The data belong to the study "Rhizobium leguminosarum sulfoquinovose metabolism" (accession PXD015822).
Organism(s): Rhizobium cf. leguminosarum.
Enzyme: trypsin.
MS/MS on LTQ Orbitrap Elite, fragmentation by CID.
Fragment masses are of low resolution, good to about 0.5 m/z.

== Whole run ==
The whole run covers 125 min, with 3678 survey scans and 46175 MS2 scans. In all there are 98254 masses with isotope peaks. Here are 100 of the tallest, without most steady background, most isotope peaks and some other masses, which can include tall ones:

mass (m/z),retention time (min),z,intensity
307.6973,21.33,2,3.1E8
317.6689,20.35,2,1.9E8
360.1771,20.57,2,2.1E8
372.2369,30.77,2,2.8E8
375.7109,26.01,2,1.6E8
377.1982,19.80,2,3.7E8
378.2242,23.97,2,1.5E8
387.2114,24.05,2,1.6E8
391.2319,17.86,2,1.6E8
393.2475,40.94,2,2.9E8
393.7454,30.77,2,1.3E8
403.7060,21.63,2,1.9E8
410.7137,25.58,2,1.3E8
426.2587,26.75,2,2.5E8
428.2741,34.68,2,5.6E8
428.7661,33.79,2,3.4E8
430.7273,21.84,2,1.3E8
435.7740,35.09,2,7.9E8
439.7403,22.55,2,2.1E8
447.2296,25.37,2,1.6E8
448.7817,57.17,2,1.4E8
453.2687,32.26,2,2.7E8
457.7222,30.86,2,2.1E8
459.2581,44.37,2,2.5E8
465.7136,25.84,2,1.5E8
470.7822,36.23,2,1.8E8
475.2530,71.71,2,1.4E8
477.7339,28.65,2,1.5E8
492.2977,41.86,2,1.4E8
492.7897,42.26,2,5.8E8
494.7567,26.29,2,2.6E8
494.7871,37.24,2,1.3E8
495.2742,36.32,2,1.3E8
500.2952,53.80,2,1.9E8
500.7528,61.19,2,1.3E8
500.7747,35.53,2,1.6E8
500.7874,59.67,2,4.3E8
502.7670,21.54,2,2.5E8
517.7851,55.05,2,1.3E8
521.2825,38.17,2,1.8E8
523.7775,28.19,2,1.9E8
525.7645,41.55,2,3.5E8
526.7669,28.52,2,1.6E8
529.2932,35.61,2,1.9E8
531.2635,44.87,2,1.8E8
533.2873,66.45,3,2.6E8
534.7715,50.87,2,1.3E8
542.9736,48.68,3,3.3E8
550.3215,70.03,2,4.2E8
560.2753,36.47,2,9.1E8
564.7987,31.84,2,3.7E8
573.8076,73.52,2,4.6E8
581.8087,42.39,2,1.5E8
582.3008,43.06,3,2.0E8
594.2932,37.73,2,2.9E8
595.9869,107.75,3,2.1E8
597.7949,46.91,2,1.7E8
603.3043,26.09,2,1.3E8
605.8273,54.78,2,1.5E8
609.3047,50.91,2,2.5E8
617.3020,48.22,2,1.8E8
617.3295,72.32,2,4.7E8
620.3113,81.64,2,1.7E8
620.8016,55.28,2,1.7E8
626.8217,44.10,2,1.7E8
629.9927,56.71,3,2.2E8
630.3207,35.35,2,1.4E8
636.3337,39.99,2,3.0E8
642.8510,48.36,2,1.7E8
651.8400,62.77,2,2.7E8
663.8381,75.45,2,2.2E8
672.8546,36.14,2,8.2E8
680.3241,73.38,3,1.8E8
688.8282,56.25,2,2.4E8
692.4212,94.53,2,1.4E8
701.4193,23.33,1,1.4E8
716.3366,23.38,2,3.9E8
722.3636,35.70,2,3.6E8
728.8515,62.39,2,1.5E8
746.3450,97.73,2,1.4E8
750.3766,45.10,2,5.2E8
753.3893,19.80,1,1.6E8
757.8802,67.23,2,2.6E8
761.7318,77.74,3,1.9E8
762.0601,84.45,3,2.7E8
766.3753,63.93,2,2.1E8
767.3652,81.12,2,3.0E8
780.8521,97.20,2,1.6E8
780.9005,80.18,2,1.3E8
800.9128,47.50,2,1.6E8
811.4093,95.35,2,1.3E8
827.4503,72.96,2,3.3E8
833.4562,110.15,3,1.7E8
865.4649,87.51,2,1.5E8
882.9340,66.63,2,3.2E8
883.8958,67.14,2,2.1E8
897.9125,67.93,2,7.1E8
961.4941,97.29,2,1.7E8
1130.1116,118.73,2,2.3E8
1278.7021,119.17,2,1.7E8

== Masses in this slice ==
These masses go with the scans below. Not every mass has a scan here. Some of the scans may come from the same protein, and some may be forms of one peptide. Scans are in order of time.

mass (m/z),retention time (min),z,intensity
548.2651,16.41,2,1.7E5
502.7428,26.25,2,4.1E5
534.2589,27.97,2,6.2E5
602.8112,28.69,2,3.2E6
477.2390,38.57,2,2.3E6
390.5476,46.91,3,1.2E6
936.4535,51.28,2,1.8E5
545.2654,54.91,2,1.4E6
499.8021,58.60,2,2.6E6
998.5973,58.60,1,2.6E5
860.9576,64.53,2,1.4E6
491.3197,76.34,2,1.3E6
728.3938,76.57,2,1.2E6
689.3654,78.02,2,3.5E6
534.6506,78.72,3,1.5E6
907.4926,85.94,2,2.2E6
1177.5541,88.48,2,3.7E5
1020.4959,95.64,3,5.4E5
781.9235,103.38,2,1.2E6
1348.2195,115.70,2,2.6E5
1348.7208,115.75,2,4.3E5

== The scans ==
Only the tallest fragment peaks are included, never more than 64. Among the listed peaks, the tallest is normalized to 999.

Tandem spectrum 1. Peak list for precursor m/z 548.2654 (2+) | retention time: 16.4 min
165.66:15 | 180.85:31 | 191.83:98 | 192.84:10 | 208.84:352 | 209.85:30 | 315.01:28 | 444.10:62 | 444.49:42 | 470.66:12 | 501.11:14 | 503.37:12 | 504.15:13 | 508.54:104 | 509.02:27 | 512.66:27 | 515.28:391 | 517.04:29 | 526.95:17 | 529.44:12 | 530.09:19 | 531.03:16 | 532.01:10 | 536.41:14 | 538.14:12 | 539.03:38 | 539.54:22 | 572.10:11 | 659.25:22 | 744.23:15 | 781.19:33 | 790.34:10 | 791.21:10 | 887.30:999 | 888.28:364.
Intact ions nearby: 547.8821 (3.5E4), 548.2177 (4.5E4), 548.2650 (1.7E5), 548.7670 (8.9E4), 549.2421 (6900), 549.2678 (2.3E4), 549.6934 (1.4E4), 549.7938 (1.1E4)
Candidate: AHPMSAGEPAK (very strong, 99%)
Fragment matches:
180.85: a_2
208.84: b_2
315.01: y_3
444.10: y_4
512.66: y_10++
659.25: y_7
781.19: b_8
887.30: y_9
888.28: y_9 isotope

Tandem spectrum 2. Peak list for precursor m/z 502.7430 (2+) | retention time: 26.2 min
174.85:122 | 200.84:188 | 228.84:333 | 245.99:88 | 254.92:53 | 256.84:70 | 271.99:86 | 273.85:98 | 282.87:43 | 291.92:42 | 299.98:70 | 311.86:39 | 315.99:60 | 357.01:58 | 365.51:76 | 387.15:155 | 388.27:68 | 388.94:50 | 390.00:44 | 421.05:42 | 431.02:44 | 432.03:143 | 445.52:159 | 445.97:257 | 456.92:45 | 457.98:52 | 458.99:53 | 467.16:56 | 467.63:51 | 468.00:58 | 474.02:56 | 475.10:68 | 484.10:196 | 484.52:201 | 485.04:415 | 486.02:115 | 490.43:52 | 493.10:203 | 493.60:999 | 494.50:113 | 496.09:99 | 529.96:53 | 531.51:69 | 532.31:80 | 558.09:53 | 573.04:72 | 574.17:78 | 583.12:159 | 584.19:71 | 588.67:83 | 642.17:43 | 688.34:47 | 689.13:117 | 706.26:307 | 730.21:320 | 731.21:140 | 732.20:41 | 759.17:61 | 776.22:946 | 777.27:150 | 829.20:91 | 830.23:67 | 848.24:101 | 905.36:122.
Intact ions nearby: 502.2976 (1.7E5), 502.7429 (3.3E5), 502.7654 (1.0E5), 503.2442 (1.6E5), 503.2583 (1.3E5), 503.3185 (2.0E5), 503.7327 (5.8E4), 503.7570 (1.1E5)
Candidate: VESDAAWAR (strong, 85%)
Fragment matches:
174.85: y_1
200.84: a_2
228.84: b_2
245.99: y_2
315.99: b_3
431.02: b_4
432.03: y_3
474.02: a_5
484.10: b_5-H2O
493.60: parent-H2O++
573.04: b_6
574.17: y_5
689.13: y_6
776.22: y_7
777.27: y_7 isotope
905.36: y_8

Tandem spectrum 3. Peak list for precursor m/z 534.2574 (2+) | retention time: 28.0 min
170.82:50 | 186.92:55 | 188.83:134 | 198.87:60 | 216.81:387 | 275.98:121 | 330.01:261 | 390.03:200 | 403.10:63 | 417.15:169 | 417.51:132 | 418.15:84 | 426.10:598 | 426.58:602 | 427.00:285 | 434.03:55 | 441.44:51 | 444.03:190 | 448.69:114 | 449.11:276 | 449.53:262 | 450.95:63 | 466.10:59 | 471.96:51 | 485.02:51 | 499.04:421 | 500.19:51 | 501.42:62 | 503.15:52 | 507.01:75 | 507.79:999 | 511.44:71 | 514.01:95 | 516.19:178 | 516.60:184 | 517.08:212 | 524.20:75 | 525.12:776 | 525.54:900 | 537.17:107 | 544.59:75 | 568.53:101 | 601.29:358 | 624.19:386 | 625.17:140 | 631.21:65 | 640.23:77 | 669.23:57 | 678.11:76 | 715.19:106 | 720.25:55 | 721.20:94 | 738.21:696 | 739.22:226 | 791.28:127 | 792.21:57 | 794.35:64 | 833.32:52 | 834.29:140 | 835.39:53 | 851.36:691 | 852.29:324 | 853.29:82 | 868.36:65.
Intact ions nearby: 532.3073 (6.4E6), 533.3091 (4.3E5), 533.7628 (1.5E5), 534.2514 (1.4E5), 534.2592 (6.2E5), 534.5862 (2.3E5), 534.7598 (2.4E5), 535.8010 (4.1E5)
Candidate: SELNSFNTR (very strong, 99%)
Fragment matches:
188.83: a_2
198.87: b_2-H2O
216.81: b_2
275.98: y_2
330.01: b_3
390.03: y_3
426.58: y_7++
444.03: b_4
503.15: a_5
514.01: b_5-NH3
525.54: parent-H2O++
537.17: y_4
624.19: y_5
625.17: y_5 isotope
678.11: b_6
720.25: y_6-H2O
721.20: y_6-NH3
738.21: y_6
739.22: y_6 isotope
792.21: b_7
833.32: y_7-H2O
834.29: y_7-NH3
835.39: y_7-NH3 isotope
851.36: y_7
852.29: y_7 isotope

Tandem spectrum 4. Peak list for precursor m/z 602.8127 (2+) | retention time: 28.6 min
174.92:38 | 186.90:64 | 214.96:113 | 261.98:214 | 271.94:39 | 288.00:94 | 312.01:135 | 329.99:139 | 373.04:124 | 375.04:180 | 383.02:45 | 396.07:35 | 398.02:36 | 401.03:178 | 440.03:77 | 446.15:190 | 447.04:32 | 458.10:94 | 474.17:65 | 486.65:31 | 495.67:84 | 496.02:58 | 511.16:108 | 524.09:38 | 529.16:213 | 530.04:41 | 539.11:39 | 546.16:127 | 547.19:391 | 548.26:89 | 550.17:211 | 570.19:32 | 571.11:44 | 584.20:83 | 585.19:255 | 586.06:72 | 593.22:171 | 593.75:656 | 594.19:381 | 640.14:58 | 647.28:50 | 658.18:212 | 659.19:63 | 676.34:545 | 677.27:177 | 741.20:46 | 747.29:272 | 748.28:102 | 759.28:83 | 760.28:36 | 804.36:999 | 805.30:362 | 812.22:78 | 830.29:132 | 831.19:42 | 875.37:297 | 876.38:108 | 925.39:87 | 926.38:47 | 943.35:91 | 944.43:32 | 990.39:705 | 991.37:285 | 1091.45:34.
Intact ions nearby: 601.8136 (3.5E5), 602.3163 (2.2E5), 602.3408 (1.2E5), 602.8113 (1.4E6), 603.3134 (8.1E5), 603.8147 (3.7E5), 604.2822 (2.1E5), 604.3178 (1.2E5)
Candidate: LTDAGAETAISR (very strong, 99%)
Fragment matches:
174.92: y_1
186.90: a_2
214.96: b_2
261.98: y_2
312.01: b_3-H2O
329.99: b_3
373.04: a_4
375.04: y_3
383.02: b_4-H2O
401.03: b_4
440.03: b_5-H2O
446.15: y_4
447.04: y_4 isotope
458.10: b_5
486.65: y_10-H2O++
495.67: y_10++
511.16: b_6-H2O
529.16: b_6
530.04: b_6 isotope
546.16: y_11++
547.19: y_5
548.26: y_5 isotope
593.75: parent-H2O++
640.14: b_7-H2O
658.18: b_7
676.34: y_6
677.27: y_6 isotope
741.20: b_8-H2O
747.29: y_7
748.28: y_7 isotope
759.28: b_8
760.28: b_8 isotope
804.36: y_8
805.30: y_8 isotope
812.22: b_9-H2O
830.29: b_9
831.19: b_9 isotope
875.37: y_9
876.38: y_9 isotope
925.39: b_10-H2O
943.35: b_10
944.43: b_10 isotope
990.39: y_10
991.37: y_10 isotope
1091.45: y_11

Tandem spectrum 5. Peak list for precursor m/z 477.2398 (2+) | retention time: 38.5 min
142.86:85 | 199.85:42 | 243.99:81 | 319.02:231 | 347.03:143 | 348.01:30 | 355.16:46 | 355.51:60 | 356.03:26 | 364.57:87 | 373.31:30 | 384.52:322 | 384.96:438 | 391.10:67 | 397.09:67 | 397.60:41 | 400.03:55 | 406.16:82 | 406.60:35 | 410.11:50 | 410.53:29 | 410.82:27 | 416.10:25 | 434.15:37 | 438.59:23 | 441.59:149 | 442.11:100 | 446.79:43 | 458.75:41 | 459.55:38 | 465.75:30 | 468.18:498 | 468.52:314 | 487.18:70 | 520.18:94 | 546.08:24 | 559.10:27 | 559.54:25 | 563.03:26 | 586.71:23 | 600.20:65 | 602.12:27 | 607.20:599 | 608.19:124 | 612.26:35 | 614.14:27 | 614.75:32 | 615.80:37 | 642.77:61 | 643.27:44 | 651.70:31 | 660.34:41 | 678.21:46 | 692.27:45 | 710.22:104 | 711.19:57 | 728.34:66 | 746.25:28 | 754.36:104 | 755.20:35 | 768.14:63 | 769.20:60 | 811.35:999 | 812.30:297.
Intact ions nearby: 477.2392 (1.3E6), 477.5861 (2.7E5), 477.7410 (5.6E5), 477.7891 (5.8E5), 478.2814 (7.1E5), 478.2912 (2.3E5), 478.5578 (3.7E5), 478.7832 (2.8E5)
Candidate: AAGFSEFPK (very strong, 99%)
Fragment matches:
142.86: b_2
243.99: y_2
347.03: b_4
391.10: y_3
406.16: y_7++ or a_5
416.10: b_5-H2O
434.15: b_5
441.59: y_8++
468.18: parent-H2O++
520.18: y_4
607.20: y_5
608.19: y_5 isotope
692.27: b_7-H2O
710.22: b_7
711.19: b_7 isotope
754.36: y_6
755.20: y_6 isotope
811.35: y_7
812.30: y_7 isotope

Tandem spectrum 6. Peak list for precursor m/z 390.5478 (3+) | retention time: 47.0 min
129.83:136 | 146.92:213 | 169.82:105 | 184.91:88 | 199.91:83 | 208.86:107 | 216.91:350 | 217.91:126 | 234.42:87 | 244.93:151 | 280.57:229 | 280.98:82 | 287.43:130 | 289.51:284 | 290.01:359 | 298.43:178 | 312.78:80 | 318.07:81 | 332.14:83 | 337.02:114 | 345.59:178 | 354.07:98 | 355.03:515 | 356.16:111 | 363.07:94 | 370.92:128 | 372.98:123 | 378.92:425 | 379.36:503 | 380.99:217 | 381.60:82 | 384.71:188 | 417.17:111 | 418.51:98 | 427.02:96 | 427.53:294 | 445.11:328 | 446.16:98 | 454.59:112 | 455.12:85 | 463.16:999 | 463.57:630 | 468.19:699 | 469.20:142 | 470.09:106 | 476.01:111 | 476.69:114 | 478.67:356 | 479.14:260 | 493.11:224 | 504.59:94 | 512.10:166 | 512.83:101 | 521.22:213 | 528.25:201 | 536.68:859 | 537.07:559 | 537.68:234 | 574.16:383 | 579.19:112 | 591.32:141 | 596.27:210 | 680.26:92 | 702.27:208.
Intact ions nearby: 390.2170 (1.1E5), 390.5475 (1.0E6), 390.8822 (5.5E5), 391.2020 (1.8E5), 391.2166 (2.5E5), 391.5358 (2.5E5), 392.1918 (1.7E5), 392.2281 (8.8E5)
Candidate: PFSLEQLAHK (very strong, 98%)
Fragment matches:
146.92: y_1
216.91: a_2
244.93: b_2
332.14: b_3
355.03: y_3
356.16: y_3 isotope
363.07: y_6++
417.17: a_4
445.11: b_4
446.16: b_4 isotope
463.16: y_8++
468.19: y_4
469.20: y_4 isotope
512.10: b_9++
536.68: y_9++
574.16: b_5
596.27: y_5
702.27: b_6

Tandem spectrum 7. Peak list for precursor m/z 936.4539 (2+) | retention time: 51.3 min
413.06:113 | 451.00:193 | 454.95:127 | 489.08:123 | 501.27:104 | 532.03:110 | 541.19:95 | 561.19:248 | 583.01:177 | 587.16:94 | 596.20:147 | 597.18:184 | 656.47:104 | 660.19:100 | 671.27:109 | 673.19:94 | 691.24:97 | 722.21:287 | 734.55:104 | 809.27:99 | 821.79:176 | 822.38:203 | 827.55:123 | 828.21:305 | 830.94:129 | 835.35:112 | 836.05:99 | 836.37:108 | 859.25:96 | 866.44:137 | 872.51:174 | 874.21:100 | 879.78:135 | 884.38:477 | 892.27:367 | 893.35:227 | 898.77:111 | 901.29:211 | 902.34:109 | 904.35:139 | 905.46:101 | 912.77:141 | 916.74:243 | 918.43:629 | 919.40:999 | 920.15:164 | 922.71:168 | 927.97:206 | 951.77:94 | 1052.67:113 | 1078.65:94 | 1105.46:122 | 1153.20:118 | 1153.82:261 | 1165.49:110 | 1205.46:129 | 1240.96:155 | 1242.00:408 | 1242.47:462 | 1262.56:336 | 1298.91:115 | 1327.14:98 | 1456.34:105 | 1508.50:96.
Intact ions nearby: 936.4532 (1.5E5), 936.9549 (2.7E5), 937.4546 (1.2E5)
Candidate: no peptide assigned

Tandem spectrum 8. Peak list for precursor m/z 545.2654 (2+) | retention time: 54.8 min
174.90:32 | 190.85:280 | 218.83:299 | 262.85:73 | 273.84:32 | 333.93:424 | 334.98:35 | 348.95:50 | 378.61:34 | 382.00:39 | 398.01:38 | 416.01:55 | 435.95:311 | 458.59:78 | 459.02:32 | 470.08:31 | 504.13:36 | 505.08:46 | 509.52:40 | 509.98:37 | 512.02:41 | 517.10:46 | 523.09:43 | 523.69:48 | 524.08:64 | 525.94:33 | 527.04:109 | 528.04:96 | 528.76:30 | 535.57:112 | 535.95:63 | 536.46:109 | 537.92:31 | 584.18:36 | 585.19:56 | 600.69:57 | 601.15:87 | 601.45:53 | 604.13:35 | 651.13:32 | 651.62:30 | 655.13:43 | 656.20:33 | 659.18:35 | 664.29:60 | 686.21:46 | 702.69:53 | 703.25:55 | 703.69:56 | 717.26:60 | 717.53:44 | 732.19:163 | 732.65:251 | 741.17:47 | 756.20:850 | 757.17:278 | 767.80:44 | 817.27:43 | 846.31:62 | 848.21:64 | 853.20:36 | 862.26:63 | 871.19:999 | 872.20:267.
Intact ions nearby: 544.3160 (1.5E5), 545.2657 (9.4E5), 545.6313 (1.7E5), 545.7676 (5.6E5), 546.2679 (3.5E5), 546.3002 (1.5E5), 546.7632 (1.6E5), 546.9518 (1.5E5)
Candidate: AFDPFYTTK (moderate, 80%)
Fragment matches:
190.85: a_2
218.83: b_2
333.93: b_3
348.95: y_3
435.95: y_7++
512.02: y_4
659.18: y_5
741.17: b_6
756.20: y_6
757.17: y_6 isotope
853.20: y_7-H2O
871.19: y_7
872.20: y_7 isotope

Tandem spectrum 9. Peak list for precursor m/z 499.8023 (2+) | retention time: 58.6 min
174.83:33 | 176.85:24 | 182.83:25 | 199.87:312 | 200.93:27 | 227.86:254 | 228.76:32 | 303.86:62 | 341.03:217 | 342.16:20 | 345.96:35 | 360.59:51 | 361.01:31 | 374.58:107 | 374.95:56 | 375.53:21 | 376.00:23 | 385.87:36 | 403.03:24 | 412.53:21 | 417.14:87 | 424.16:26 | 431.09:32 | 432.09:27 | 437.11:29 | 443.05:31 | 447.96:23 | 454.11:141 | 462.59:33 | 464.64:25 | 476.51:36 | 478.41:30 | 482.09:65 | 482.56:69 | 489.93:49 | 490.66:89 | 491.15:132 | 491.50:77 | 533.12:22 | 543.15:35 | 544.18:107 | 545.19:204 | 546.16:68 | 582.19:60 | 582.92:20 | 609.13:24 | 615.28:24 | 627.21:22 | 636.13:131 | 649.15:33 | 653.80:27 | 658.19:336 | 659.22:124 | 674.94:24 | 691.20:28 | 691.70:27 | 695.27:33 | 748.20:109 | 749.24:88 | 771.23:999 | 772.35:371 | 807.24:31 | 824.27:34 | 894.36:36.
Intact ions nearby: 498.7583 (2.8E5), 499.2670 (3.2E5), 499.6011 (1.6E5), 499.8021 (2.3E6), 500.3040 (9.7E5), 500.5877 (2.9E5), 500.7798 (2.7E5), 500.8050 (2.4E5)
Candidate: NILLQIER (very strong, 99%)
Fragment matches:
174.83: y_1
199.87: a_2
227.86: b_2
303.86: y_2
341.03: b_3
417.14: y_3
437.11: b_4-NH3
454.11: b_4
490.66: parent-H2O++
545.19: y_4
546.16: y_4 isotope
582.19: b_5
658.19: y_5
659.22: y_5 isotope
695.27: b_6
771.23: y_6
772.35: y_6 isotope
807.24: b_7-NH3
824.27: b_7

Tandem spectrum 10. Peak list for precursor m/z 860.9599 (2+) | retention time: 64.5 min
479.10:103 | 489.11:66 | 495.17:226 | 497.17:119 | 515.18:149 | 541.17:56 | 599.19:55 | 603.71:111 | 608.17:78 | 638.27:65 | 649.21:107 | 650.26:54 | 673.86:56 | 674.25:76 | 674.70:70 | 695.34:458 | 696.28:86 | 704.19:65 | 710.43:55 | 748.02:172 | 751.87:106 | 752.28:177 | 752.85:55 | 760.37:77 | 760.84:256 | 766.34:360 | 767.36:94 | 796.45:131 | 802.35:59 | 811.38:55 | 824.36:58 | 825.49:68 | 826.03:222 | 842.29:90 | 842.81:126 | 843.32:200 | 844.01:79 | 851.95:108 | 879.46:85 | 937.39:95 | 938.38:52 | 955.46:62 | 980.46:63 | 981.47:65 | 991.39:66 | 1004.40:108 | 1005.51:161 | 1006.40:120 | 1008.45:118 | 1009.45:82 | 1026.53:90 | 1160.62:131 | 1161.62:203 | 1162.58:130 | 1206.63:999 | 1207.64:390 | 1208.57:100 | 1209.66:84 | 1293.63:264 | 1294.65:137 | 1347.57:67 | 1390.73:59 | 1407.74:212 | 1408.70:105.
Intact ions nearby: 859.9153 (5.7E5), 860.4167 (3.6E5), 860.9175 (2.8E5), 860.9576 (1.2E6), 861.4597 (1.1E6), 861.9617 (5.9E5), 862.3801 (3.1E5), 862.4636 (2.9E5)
Candidate: VTINSPETLASINYAK (very strong, 99%)
Fragment matches:
495.17: y_4
497.17: b_5-H2O
515.18: b_5
603.71: y_11++
608.17: y_5
638.27: y_12-H2O++
695.34: y_6
696.28: y_6 isotope
760.84: y_14++
766.34: y_7
767.36: y_7 isotope
802.35: y_15-H2O++
811.38: y_15++
824.36: b_8-H2O
825.49: b_8-NH3
842.29: b_8
851.95: parent-H2O++
879.46: y_8
937.39: b_9-H2O
955.46: b_9
980.46: y_9
1008.45: b_10-H2O
1026.53: b_10
1206.63: y_11
1207.64: y_11 isotope
1293.63: y_12
1294.65: y_12 isotope
1390.73: y_13-NH3
1407.74: y_13
1408.70: y_13 isotope

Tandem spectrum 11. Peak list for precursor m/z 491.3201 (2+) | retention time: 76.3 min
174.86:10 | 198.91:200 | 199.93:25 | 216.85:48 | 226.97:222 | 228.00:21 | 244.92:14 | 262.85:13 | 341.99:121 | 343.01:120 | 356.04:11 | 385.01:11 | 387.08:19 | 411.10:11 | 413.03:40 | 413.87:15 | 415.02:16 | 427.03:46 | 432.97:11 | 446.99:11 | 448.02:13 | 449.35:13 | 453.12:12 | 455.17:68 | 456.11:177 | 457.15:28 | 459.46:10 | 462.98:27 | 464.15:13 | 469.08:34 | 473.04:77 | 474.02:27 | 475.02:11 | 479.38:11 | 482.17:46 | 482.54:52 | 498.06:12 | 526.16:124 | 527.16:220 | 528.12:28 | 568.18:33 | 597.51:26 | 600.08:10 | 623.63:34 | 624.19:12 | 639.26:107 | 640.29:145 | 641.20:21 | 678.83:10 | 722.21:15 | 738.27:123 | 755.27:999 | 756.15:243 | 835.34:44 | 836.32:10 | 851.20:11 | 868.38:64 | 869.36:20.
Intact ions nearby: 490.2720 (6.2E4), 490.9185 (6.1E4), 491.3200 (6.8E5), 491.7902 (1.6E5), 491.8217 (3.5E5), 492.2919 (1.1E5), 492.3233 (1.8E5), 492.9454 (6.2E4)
Candidate: ILDLALPVK (weak, 50%) or ILDIALPVK (weak, 50%)
These differ only by I and L, which have the same mass.
Fragment matches (top candidate):
198.91: a_2
226.97: b_2
341.99: b_3
343.01: y_3
427.03: a_4
455.17: b_4
456.11: y_4
457.15: y_4 isotope
482.17: parent-H2O++
526.16: b_5
527.16: y_5
528.12: y_5 isotope
639.26: b_6
640.29: y_6
641.20: y_6 isotope
738.27: y_7-NH3
755.27: y_7
756.15: y_7 isotope
835.34: b_8
836.32: b_8 isotope
868.38: y_8
869.36: y_8 isotope

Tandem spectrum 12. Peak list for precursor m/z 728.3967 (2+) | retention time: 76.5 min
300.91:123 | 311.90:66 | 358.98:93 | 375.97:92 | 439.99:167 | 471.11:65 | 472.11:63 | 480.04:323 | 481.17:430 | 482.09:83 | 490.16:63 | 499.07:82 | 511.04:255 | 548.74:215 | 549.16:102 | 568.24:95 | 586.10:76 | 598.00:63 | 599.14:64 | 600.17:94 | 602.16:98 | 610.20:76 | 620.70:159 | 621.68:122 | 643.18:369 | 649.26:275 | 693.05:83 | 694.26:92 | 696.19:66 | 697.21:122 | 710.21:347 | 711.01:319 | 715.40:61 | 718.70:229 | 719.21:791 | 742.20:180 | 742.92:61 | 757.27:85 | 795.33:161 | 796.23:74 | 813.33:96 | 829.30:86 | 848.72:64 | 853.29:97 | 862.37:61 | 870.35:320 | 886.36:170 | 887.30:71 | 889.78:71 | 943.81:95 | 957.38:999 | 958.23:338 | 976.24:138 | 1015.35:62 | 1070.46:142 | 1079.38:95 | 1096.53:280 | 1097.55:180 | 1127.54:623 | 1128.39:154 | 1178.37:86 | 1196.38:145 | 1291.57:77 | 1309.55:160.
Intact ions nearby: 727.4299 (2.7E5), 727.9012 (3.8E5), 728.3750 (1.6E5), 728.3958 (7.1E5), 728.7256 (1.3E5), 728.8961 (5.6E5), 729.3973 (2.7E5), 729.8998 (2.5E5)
Candidate: GTGLGLSQVYGYIK (very strong, 99%)
Fragment matches:
471.11: a_6
480.04: y_4
481.17: b_6-H2O
482.09: b_6-H2O isotope
499.07: b_6
568.24: b_7-H2O
586.10: b_7
620.70: y_11++
643.18: y_5
649.26: y_12++
696.19: b_8-H2O
697.21: b_8-NH3
719.21: parent-H2O++
742.20: y_6
795.33: b_9-H2O
813.33: b_9
853.29: y_7-NH3
870.35: y_7
957.38: y_8
958.23: y_8 isotope
1015.35: b_11-H2O
1070.46: y_9
1127.54: y_10
1128.39: y_10 isotope
1178.37: b_12-H2O
1196.38: b_12
1291.57: b_13-H2O
1309.55: b_13

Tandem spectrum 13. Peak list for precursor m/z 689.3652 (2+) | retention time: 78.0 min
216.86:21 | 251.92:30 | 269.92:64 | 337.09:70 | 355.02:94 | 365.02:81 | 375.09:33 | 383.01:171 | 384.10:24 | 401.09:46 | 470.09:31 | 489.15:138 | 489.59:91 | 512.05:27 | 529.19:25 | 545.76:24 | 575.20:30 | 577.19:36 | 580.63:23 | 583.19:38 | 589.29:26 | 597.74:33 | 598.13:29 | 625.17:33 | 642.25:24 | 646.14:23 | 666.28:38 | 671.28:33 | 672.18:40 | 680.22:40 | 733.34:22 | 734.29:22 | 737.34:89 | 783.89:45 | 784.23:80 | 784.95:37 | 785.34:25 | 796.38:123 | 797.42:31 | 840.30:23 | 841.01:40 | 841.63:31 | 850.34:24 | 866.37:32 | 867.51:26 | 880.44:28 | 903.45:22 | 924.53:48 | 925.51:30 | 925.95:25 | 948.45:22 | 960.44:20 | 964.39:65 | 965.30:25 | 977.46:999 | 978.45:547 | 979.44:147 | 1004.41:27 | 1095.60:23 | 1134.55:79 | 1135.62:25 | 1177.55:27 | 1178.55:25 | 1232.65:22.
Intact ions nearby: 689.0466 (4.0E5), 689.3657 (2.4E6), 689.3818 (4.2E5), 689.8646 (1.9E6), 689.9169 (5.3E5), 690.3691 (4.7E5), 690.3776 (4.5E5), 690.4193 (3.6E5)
Candidate: EASIPFSASLLDK (very strong, 99%)
Fragment matches:
375.09: y_3
383.01: b_4-H2O
384.10: b_4-H2O isotope
401.09: b_4
489.15: y_9++
575.20: y_5
733.34: y_7
880.44: y_8
960.44: y_9-NH3
977.46: y_9
978.45: y_9 isotope
1177.55: y_11
1178.55: y_11 isotope

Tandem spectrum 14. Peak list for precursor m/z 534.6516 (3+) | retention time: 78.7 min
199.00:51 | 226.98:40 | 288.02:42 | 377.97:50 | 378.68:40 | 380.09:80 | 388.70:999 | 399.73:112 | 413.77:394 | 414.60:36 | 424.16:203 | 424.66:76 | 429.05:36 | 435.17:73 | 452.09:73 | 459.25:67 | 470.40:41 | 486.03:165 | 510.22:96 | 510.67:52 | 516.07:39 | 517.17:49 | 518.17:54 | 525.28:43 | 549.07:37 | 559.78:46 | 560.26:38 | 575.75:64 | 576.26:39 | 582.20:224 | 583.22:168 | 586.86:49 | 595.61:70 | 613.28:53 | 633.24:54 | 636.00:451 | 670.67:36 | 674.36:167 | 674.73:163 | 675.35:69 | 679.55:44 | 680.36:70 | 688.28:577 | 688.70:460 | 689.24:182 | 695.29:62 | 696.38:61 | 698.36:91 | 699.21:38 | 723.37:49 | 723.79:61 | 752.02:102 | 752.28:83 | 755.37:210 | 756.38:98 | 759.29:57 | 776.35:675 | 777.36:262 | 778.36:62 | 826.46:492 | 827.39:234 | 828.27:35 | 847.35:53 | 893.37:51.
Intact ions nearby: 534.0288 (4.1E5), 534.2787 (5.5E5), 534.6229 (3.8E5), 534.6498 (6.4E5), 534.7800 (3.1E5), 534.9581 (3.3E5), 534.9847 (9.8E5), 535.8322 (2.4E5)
Candidate: VGLKPLFAPNIFSAK (strong, 90%)
Fragment matches:
388.70: y_7++
413.77: b_8++
424.16: y_8++
435.17: y_4-NH3
452.09: y_4
510.22: b_10-H2O++
575.75: b_11++
723.37: y_13++
752.02: y_14++
755.37: b_7
756.38: b_7 isotope
776.35: y_7
777.36: y_7 isotope
826.46: b_8
827.39: b_8 isotope
847.35: y_8

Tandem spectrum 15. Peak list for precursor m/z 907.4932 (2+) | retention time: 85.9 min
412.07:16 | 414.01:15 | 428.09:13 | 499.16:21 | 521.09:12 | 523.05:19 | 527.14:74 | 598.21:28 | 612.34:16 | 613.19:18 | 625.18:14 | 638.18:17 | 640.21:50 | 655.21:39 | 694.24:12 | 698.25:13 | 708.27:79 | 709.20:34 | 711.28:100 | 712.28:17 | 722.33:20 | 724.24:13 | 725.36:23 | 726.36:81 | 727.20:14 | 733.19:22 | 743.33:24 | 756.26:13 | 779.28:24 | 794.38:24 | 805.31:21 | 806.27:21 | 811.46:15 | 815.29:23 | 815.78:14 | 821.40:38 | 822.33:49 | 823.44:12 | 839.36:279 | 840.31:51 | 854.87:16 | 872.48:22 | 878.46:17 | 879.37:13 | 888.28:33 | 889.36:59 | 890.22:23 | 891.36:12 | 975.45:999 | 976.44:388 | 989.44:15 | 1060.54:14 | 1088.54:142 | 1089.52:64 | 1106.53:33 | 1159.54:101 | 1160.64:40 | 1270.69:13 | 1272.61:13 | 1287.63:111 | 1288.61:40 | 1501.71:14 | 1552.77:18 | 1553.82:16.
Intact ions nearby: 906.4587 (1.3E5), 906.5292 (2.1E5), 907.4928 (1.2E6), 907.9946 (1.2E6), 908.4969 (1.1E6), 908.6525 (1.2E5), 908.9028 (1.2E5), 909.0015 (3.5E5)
Candidate: LAQDVQAIPGIEFAVSR (strong, 95%) or LAQDVQAIPGVEFAISR (very weak, 5%)
More than one peptide fits the precursor and some of the fragments.
Fragment matches (top candidate):
499.16: a_5
527.14: b_5
655.21: b_6
726.36: b_7
727.20: b_7 isotope
815.29: y_15++
822.33: b_8-NH3
823.44: b_8-NH3 isotope
839.36: b_8
840.31: b_8 isotope
975.45: y_9
976.44: y_9 isotope
1088.54: y_10
1106.53: b_11
1159.54: y_11
1160.64: y_11 isotope
1287.63: y_12
1288.61: y_12 isotope
1552.77: b_15
1553.82: b_15 isotope

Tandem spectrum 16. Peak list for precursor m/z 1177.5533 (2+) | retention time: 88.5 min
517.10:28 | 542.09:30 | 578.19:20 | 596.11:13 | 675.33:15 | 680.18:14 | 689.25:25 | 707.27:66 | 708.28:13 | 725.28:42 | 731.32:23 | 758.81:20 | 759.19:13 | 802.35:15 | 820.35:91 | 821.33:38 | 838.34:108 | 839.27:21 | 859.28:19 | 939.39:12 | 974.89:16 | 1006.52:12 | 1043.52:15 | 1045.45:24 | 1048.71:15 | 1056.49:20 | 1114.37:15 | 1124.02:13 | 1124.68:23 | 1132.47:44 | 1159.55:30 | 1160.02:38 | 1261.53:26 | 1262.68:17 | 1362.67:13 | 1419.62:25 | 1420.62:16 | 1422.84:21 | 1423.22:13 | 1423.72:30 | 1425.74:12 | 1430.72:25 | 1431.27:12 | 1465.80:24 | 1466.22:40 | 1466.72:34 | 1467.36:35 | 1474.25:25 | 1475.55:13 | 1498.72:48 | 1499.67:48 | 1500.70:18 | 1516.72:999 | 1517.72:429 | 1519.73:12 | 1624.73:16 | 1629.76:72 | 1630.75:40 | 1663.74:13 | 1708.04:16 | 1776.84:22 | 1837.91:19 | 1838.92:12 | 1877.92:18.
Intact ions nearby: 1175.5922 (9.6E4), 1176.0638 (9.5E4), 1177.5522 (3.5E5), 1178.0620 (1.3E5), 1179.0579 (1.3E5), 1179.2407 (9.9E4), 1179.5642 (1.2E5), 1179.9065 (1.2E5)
Candidate: ELYATFIPGTESWQDVNNNR (very strong, 99%)
Fragment matches:
517.10: y_4
707.27: b_6-H2O
708.28: b_6-H2O isotope
725.28: b_6
731.32: y_6
820.35: b_7-H2O
838.34: b_7
839.27: b_7 isotope
1045.45: y_8
1132.47: y_9
1261.53: y_10
1262.68: y_10 isotope
1419.62: y_12
1420.62: y_12 isotope
1498.72: y_13-H2O
1499.67: y_13-NH3
1500.70: y_13-NH3 isotope
1516.72: y_13
1517.72: y_13 isotope
1629.76: y_14
1630.75: y_14 isotope
1776.84: y_15

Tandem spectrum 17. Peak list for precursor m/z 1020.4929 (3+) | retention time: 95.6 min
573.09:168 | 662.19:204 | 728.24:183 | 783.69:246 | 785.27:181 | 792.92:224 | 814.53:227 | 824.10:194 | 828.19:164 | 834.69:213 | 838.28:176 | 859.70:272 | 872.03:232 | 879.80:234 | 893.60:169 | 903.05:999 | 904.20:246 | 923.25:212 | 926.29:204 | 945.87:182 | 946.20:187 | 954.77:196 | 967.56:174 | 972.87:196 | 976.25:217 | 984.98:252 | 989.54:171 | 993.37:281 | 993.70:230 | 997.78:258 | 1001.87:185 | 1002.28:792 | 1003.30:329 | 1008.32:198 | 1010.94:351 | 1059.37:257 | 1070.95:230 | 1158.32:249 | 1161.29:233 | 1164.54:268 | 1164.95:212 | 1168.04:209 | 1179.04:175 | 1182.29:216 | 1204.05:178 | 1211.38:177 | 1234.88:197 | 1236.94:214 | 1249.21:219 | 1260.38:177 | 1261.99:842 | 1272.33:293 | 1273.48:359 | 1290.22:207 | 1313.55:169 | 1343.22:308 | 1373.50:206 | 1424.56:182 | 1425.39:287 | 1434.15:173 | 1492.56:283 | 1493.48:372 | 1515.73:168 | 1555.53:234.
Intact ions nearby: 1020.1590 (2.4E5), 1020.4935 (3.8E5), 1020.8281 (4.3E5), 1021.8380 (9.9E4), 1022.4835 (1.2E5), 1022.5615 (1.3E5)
Candidate: not identified

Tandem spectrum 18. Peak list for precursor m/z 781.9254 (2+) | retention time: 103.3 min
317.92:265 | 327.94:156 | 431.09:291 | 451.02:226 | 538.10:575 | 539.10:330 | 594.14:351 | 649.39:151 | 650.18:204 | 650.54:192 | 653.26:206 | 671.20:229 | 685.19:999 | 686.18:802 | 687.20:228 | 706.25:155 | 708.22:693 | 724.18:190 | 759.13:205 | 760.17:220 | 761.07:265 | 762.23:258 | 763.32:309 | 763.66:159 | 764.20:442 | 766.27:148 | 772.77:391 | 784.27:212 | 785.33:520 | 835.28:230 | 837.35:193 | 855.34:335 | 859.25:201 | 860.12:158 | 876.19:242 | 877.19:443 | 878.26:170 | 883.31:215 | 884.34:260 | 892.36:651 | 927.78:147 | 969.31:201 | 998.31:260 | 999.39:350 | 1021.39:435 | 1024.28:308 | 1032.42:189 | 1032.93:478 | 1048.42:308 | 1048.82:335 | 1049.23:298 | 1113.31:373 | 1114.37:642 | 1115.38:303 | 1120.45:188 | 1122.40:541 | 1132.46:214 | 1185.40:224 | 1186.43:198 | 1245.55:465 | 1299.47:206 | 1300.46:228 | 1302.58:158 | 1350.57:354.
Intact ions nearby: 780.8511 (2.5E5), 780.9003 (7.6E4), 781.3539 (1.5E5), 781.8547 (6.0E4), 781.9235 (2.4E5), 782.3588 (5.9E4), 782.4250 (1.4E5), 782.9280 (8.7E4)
Candidate: LVDLTELANYLGNK (very strong, 99%)
Fragment matches:
317.92: y_3
327.94: b_3
431.09: y_4
594.14: y_5
653.26: b_6-H2O
671.20: b_6
708.22: y_6
766.27: b_7-H2O
772.77: parent-H2O++
784.27: b_7
837.35: b_8-H2O
855.34: b_8
892.36: y_8
969.31: b_9
1021.39: y_9
1122.40: y_10
1132.46: b_10
1245.55: b_11
1302.58: b_12
1350.57: y_12

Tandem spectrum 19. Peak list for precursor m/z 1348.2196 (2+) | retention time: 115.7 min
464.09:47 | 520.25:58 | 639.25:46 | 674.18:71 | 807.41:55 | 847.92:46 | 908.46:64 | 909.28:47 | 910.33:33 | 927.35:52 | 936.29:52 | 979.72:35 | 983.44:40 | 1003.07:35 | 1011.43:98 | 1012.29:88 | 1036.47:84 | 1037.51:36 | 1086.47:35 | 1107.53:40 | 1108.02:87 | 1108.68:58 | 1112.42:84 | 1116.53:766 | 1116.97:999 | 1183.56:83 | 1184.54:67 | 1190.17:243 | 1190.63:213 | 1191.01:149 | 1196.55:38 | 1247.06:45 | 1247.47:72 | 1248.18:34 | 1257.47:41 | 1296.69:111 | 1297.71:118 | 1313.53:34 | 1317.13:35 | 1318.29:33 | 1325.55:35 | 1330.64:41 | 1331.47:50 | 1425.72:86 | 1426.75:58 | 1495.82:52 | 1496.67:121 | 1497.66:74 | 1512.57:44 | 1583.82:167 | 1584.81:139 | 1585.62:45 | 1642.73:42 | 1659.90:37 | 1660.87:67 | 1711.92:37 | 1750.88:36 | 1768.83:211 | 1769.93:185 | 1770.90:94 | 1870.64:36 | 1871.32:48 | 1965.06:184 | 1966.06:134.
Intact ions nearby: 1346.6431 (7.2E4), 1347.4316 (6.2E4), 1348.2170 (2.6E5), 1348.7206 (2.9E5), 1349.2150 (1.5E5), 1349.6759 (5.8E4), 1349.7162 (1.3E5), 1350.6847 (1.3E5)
Candidate: TTNFPIGPVGQSAELFQTSSLLLFK (very strong, 99%)
Fragment matches:
464.09: b_4
520.25: y_4
674.18: b_6
807.41: y_7
908.46: y_8
909.28: y_8 isotope
927.35: b_9
1011.43: y_19++
1036.47: y_9
1037.51: y_9 isotope
1107.53: y_21-H2O++
1112.42: b_11
1116.97: y_21++
1183.56: y_10
1184.54: y_10 isotope
1190.17: y_22++
1247.06: y_23++
1296.69: y_11
1297.71: y_24++
1425.72: y_12
1426.75: y_12 isotope
1496.67: y_13
1497.66: y_13 isotope
1512.57: b_15
1583.82: y_14
1584.81: y_14 isotope
1642.73: b_16-NH3
1711.92: y_15
1750.88: y_16-H2O
1768.83: y_16
1769.93: y_16 isotope
1965.06: y_18
1966.06: y_18 isotope

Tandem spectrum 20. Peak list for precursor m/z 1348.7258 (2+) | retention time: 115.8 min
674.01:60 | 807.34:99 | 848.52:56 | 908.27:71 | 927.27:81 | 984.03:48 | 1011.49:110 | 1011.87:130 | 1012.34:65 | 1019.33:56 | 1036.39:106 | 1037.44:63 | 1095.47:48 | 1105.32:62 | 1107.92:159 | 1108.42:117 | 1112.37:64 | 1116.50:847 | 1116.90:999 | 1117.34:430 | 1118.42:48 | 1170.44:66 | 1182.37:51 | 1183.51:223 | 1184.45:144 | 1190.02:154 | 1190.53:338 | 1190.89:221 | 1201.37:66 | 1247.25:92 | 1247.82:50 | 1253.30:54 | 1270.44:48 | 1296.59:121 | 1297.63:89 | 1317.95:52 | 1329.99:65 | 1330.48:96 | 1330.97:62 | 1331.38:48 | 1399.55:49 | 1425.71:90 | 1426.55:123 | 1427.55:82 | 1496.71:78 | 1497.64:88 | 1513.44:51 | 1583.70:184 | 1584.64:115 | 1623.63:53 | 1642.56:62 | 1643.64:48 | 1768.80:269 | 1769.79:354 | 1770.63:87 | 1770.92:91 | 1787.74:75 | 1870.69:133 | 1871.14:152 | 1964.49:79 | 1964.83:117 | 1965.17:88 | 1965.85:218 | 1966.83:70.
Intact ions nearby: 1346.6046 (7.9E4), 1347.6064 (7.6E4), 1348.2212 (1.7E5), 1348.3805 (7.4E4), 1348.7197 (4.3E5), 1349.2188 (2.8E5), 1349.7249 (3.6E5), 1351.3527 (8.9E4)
Candidate: TTNFPIGPVGQSAELFQTSSLLLFK via the M+1 peak (very strong, 99%)
Fragment matches:
807.34: y_7
908.27: y_8
927.27: b_9
1011.87: y_19++
1019.33: y_9-NH3
1036.39: y_9
1037.44: y_9 isotope
1095.47: b_11-NH3
1112.37: b_11
1116.90: y_21++
1182.37: b_12-NH3
1183.51: y_10
1184.45: y_10 isotope
1190.53: y_22++
1247.25: y_23++
1270.44: b_13
1296.59: y_11
1297.63: y_11 isotope
1399.55: b_14
1425.71: y_12
1496.71: y_13
1497.64: y_13 isotope
1583.70: y_14
1584.64: y_14 isotope
1642.56: b_16-NH3
1643.64: b_16-NH3 isotope
1768.80: y_16
1769.79: b_17-H2O
1770.63: b_17-H2O isotope
1787.74: b_17
1870.69: b_18-H2O
1964.83: y_18

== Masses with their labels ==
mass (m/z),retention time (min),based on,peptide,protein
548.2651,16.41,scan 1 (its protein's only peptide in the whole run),AHPMSAGEPAK,MFS transporter (A0A444IHC9) (rests on one peptide)
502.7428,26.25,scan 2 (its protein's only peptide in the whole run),VESDAAWAR,Putative integral membrane protein (A0A2Z4YTP5) (rests on one peptide)
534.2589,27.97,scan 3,SELNSFNTR,histidine kinase (A0A1L3Z9D6)
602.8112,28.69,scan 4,LTDAGAETAISR,HAD family hydrolase (A0A7Y2W853)
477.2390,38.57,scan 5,AAGFSEFPK,Carbohydrate ABC transporter substrate-binding protein (A0A7Y2R4X7)
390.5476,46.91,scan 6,PFSLEQLAHK,histidine kinase (A0A1L3Z9D6)
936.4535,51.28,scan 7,no label,-
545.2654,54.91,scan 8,AFDPFYTTK (uncertain),"histidine kinase (A0A1L3Z9D6), if the peptide is right"
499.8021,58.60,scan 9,NILLQIER,HAD family hydrolase (A0A7Y2W853)
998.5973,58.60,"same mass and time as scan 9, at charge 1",NILLQIER,HAD family hydrolase (A0A7Y2W853)
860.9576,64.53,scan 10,VTINSPETLASINYAK,Carbohydrate ABC transporter substrate-binding protein (A0A7Y2R4X7)
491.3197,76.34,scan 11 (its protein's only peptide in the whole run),ILDLALPVK (I or L uncertain),Alpha-glucoside ABC transporter permease (A0A179BHN4) (rests on one peptide)
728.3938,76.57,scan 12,GTGLGLSQVYGYIK,histidine kinase (A0A1L3Z9D6)
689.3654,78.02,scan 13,EASIPFSASLLDK,HAD family hydrolase (A0A7Y2W853)
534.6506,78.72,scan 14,VGLKPLFAPNIFSAK,HAD family hydrolase (A0A7Y2W853)
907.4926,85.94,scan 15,LAQDVQAIPGIEFAVSR,HAD family hydrolase (A0A7Y2W853)
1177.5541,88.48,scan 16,ELYATFIPGTESWQDVNNNR,Carbohydrate ABC transporter substrate-binding protein (A0A7Y2R4X7)
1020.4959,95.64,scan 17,no label,-
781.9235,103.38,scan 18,LVDLTELANYLGNK,Carbohydrate ABC transporter substrate-binding protein (A0A7Y2R4X7)
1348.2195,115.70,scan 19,TTNFPIGPVGQSAELFQTSSLLLFK,Carbohydrate ABC transporter substrate-binding protein (A0A7Y2R4X7)
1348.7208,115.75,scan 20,TTNFPIGPVGQSAELFQTSSLLLFK via the M+1 peak,Carbohydrate ABC transporter substrate-binding protein (A0A7Y2R4X7)

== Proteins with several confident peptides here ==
- Scans 3, 6 and 12: 3 peptides of histidine kinase (BMW22_12280, A0A1L3Z9D6, Rhizobium leguminosarum). These scans cover residues 125-133, 360-373 and 523-532 of its 548 residues. Scan 8 may belong here too.
- Scans 4, 9, 13, 14 and 15: 5 peptides of HAD family hydrolase (HLI17_26890, A0A7Y2W853, Rhizobium laguerreae). These scans cover residues 53-73, 82-98, 121-135 and 200-211 of its 229 residues.
- Scans 5, 10, 16, 18, 19 and 20: 5 peptides of Carbohydrate ABC transporter substrate-binding protein (HLI17_14160, A0A7Y2R4X7, Rhizobium laguerreae). These scans cover residues 114-127, 166-174, 226-261 and 296-320 of its 434 residues.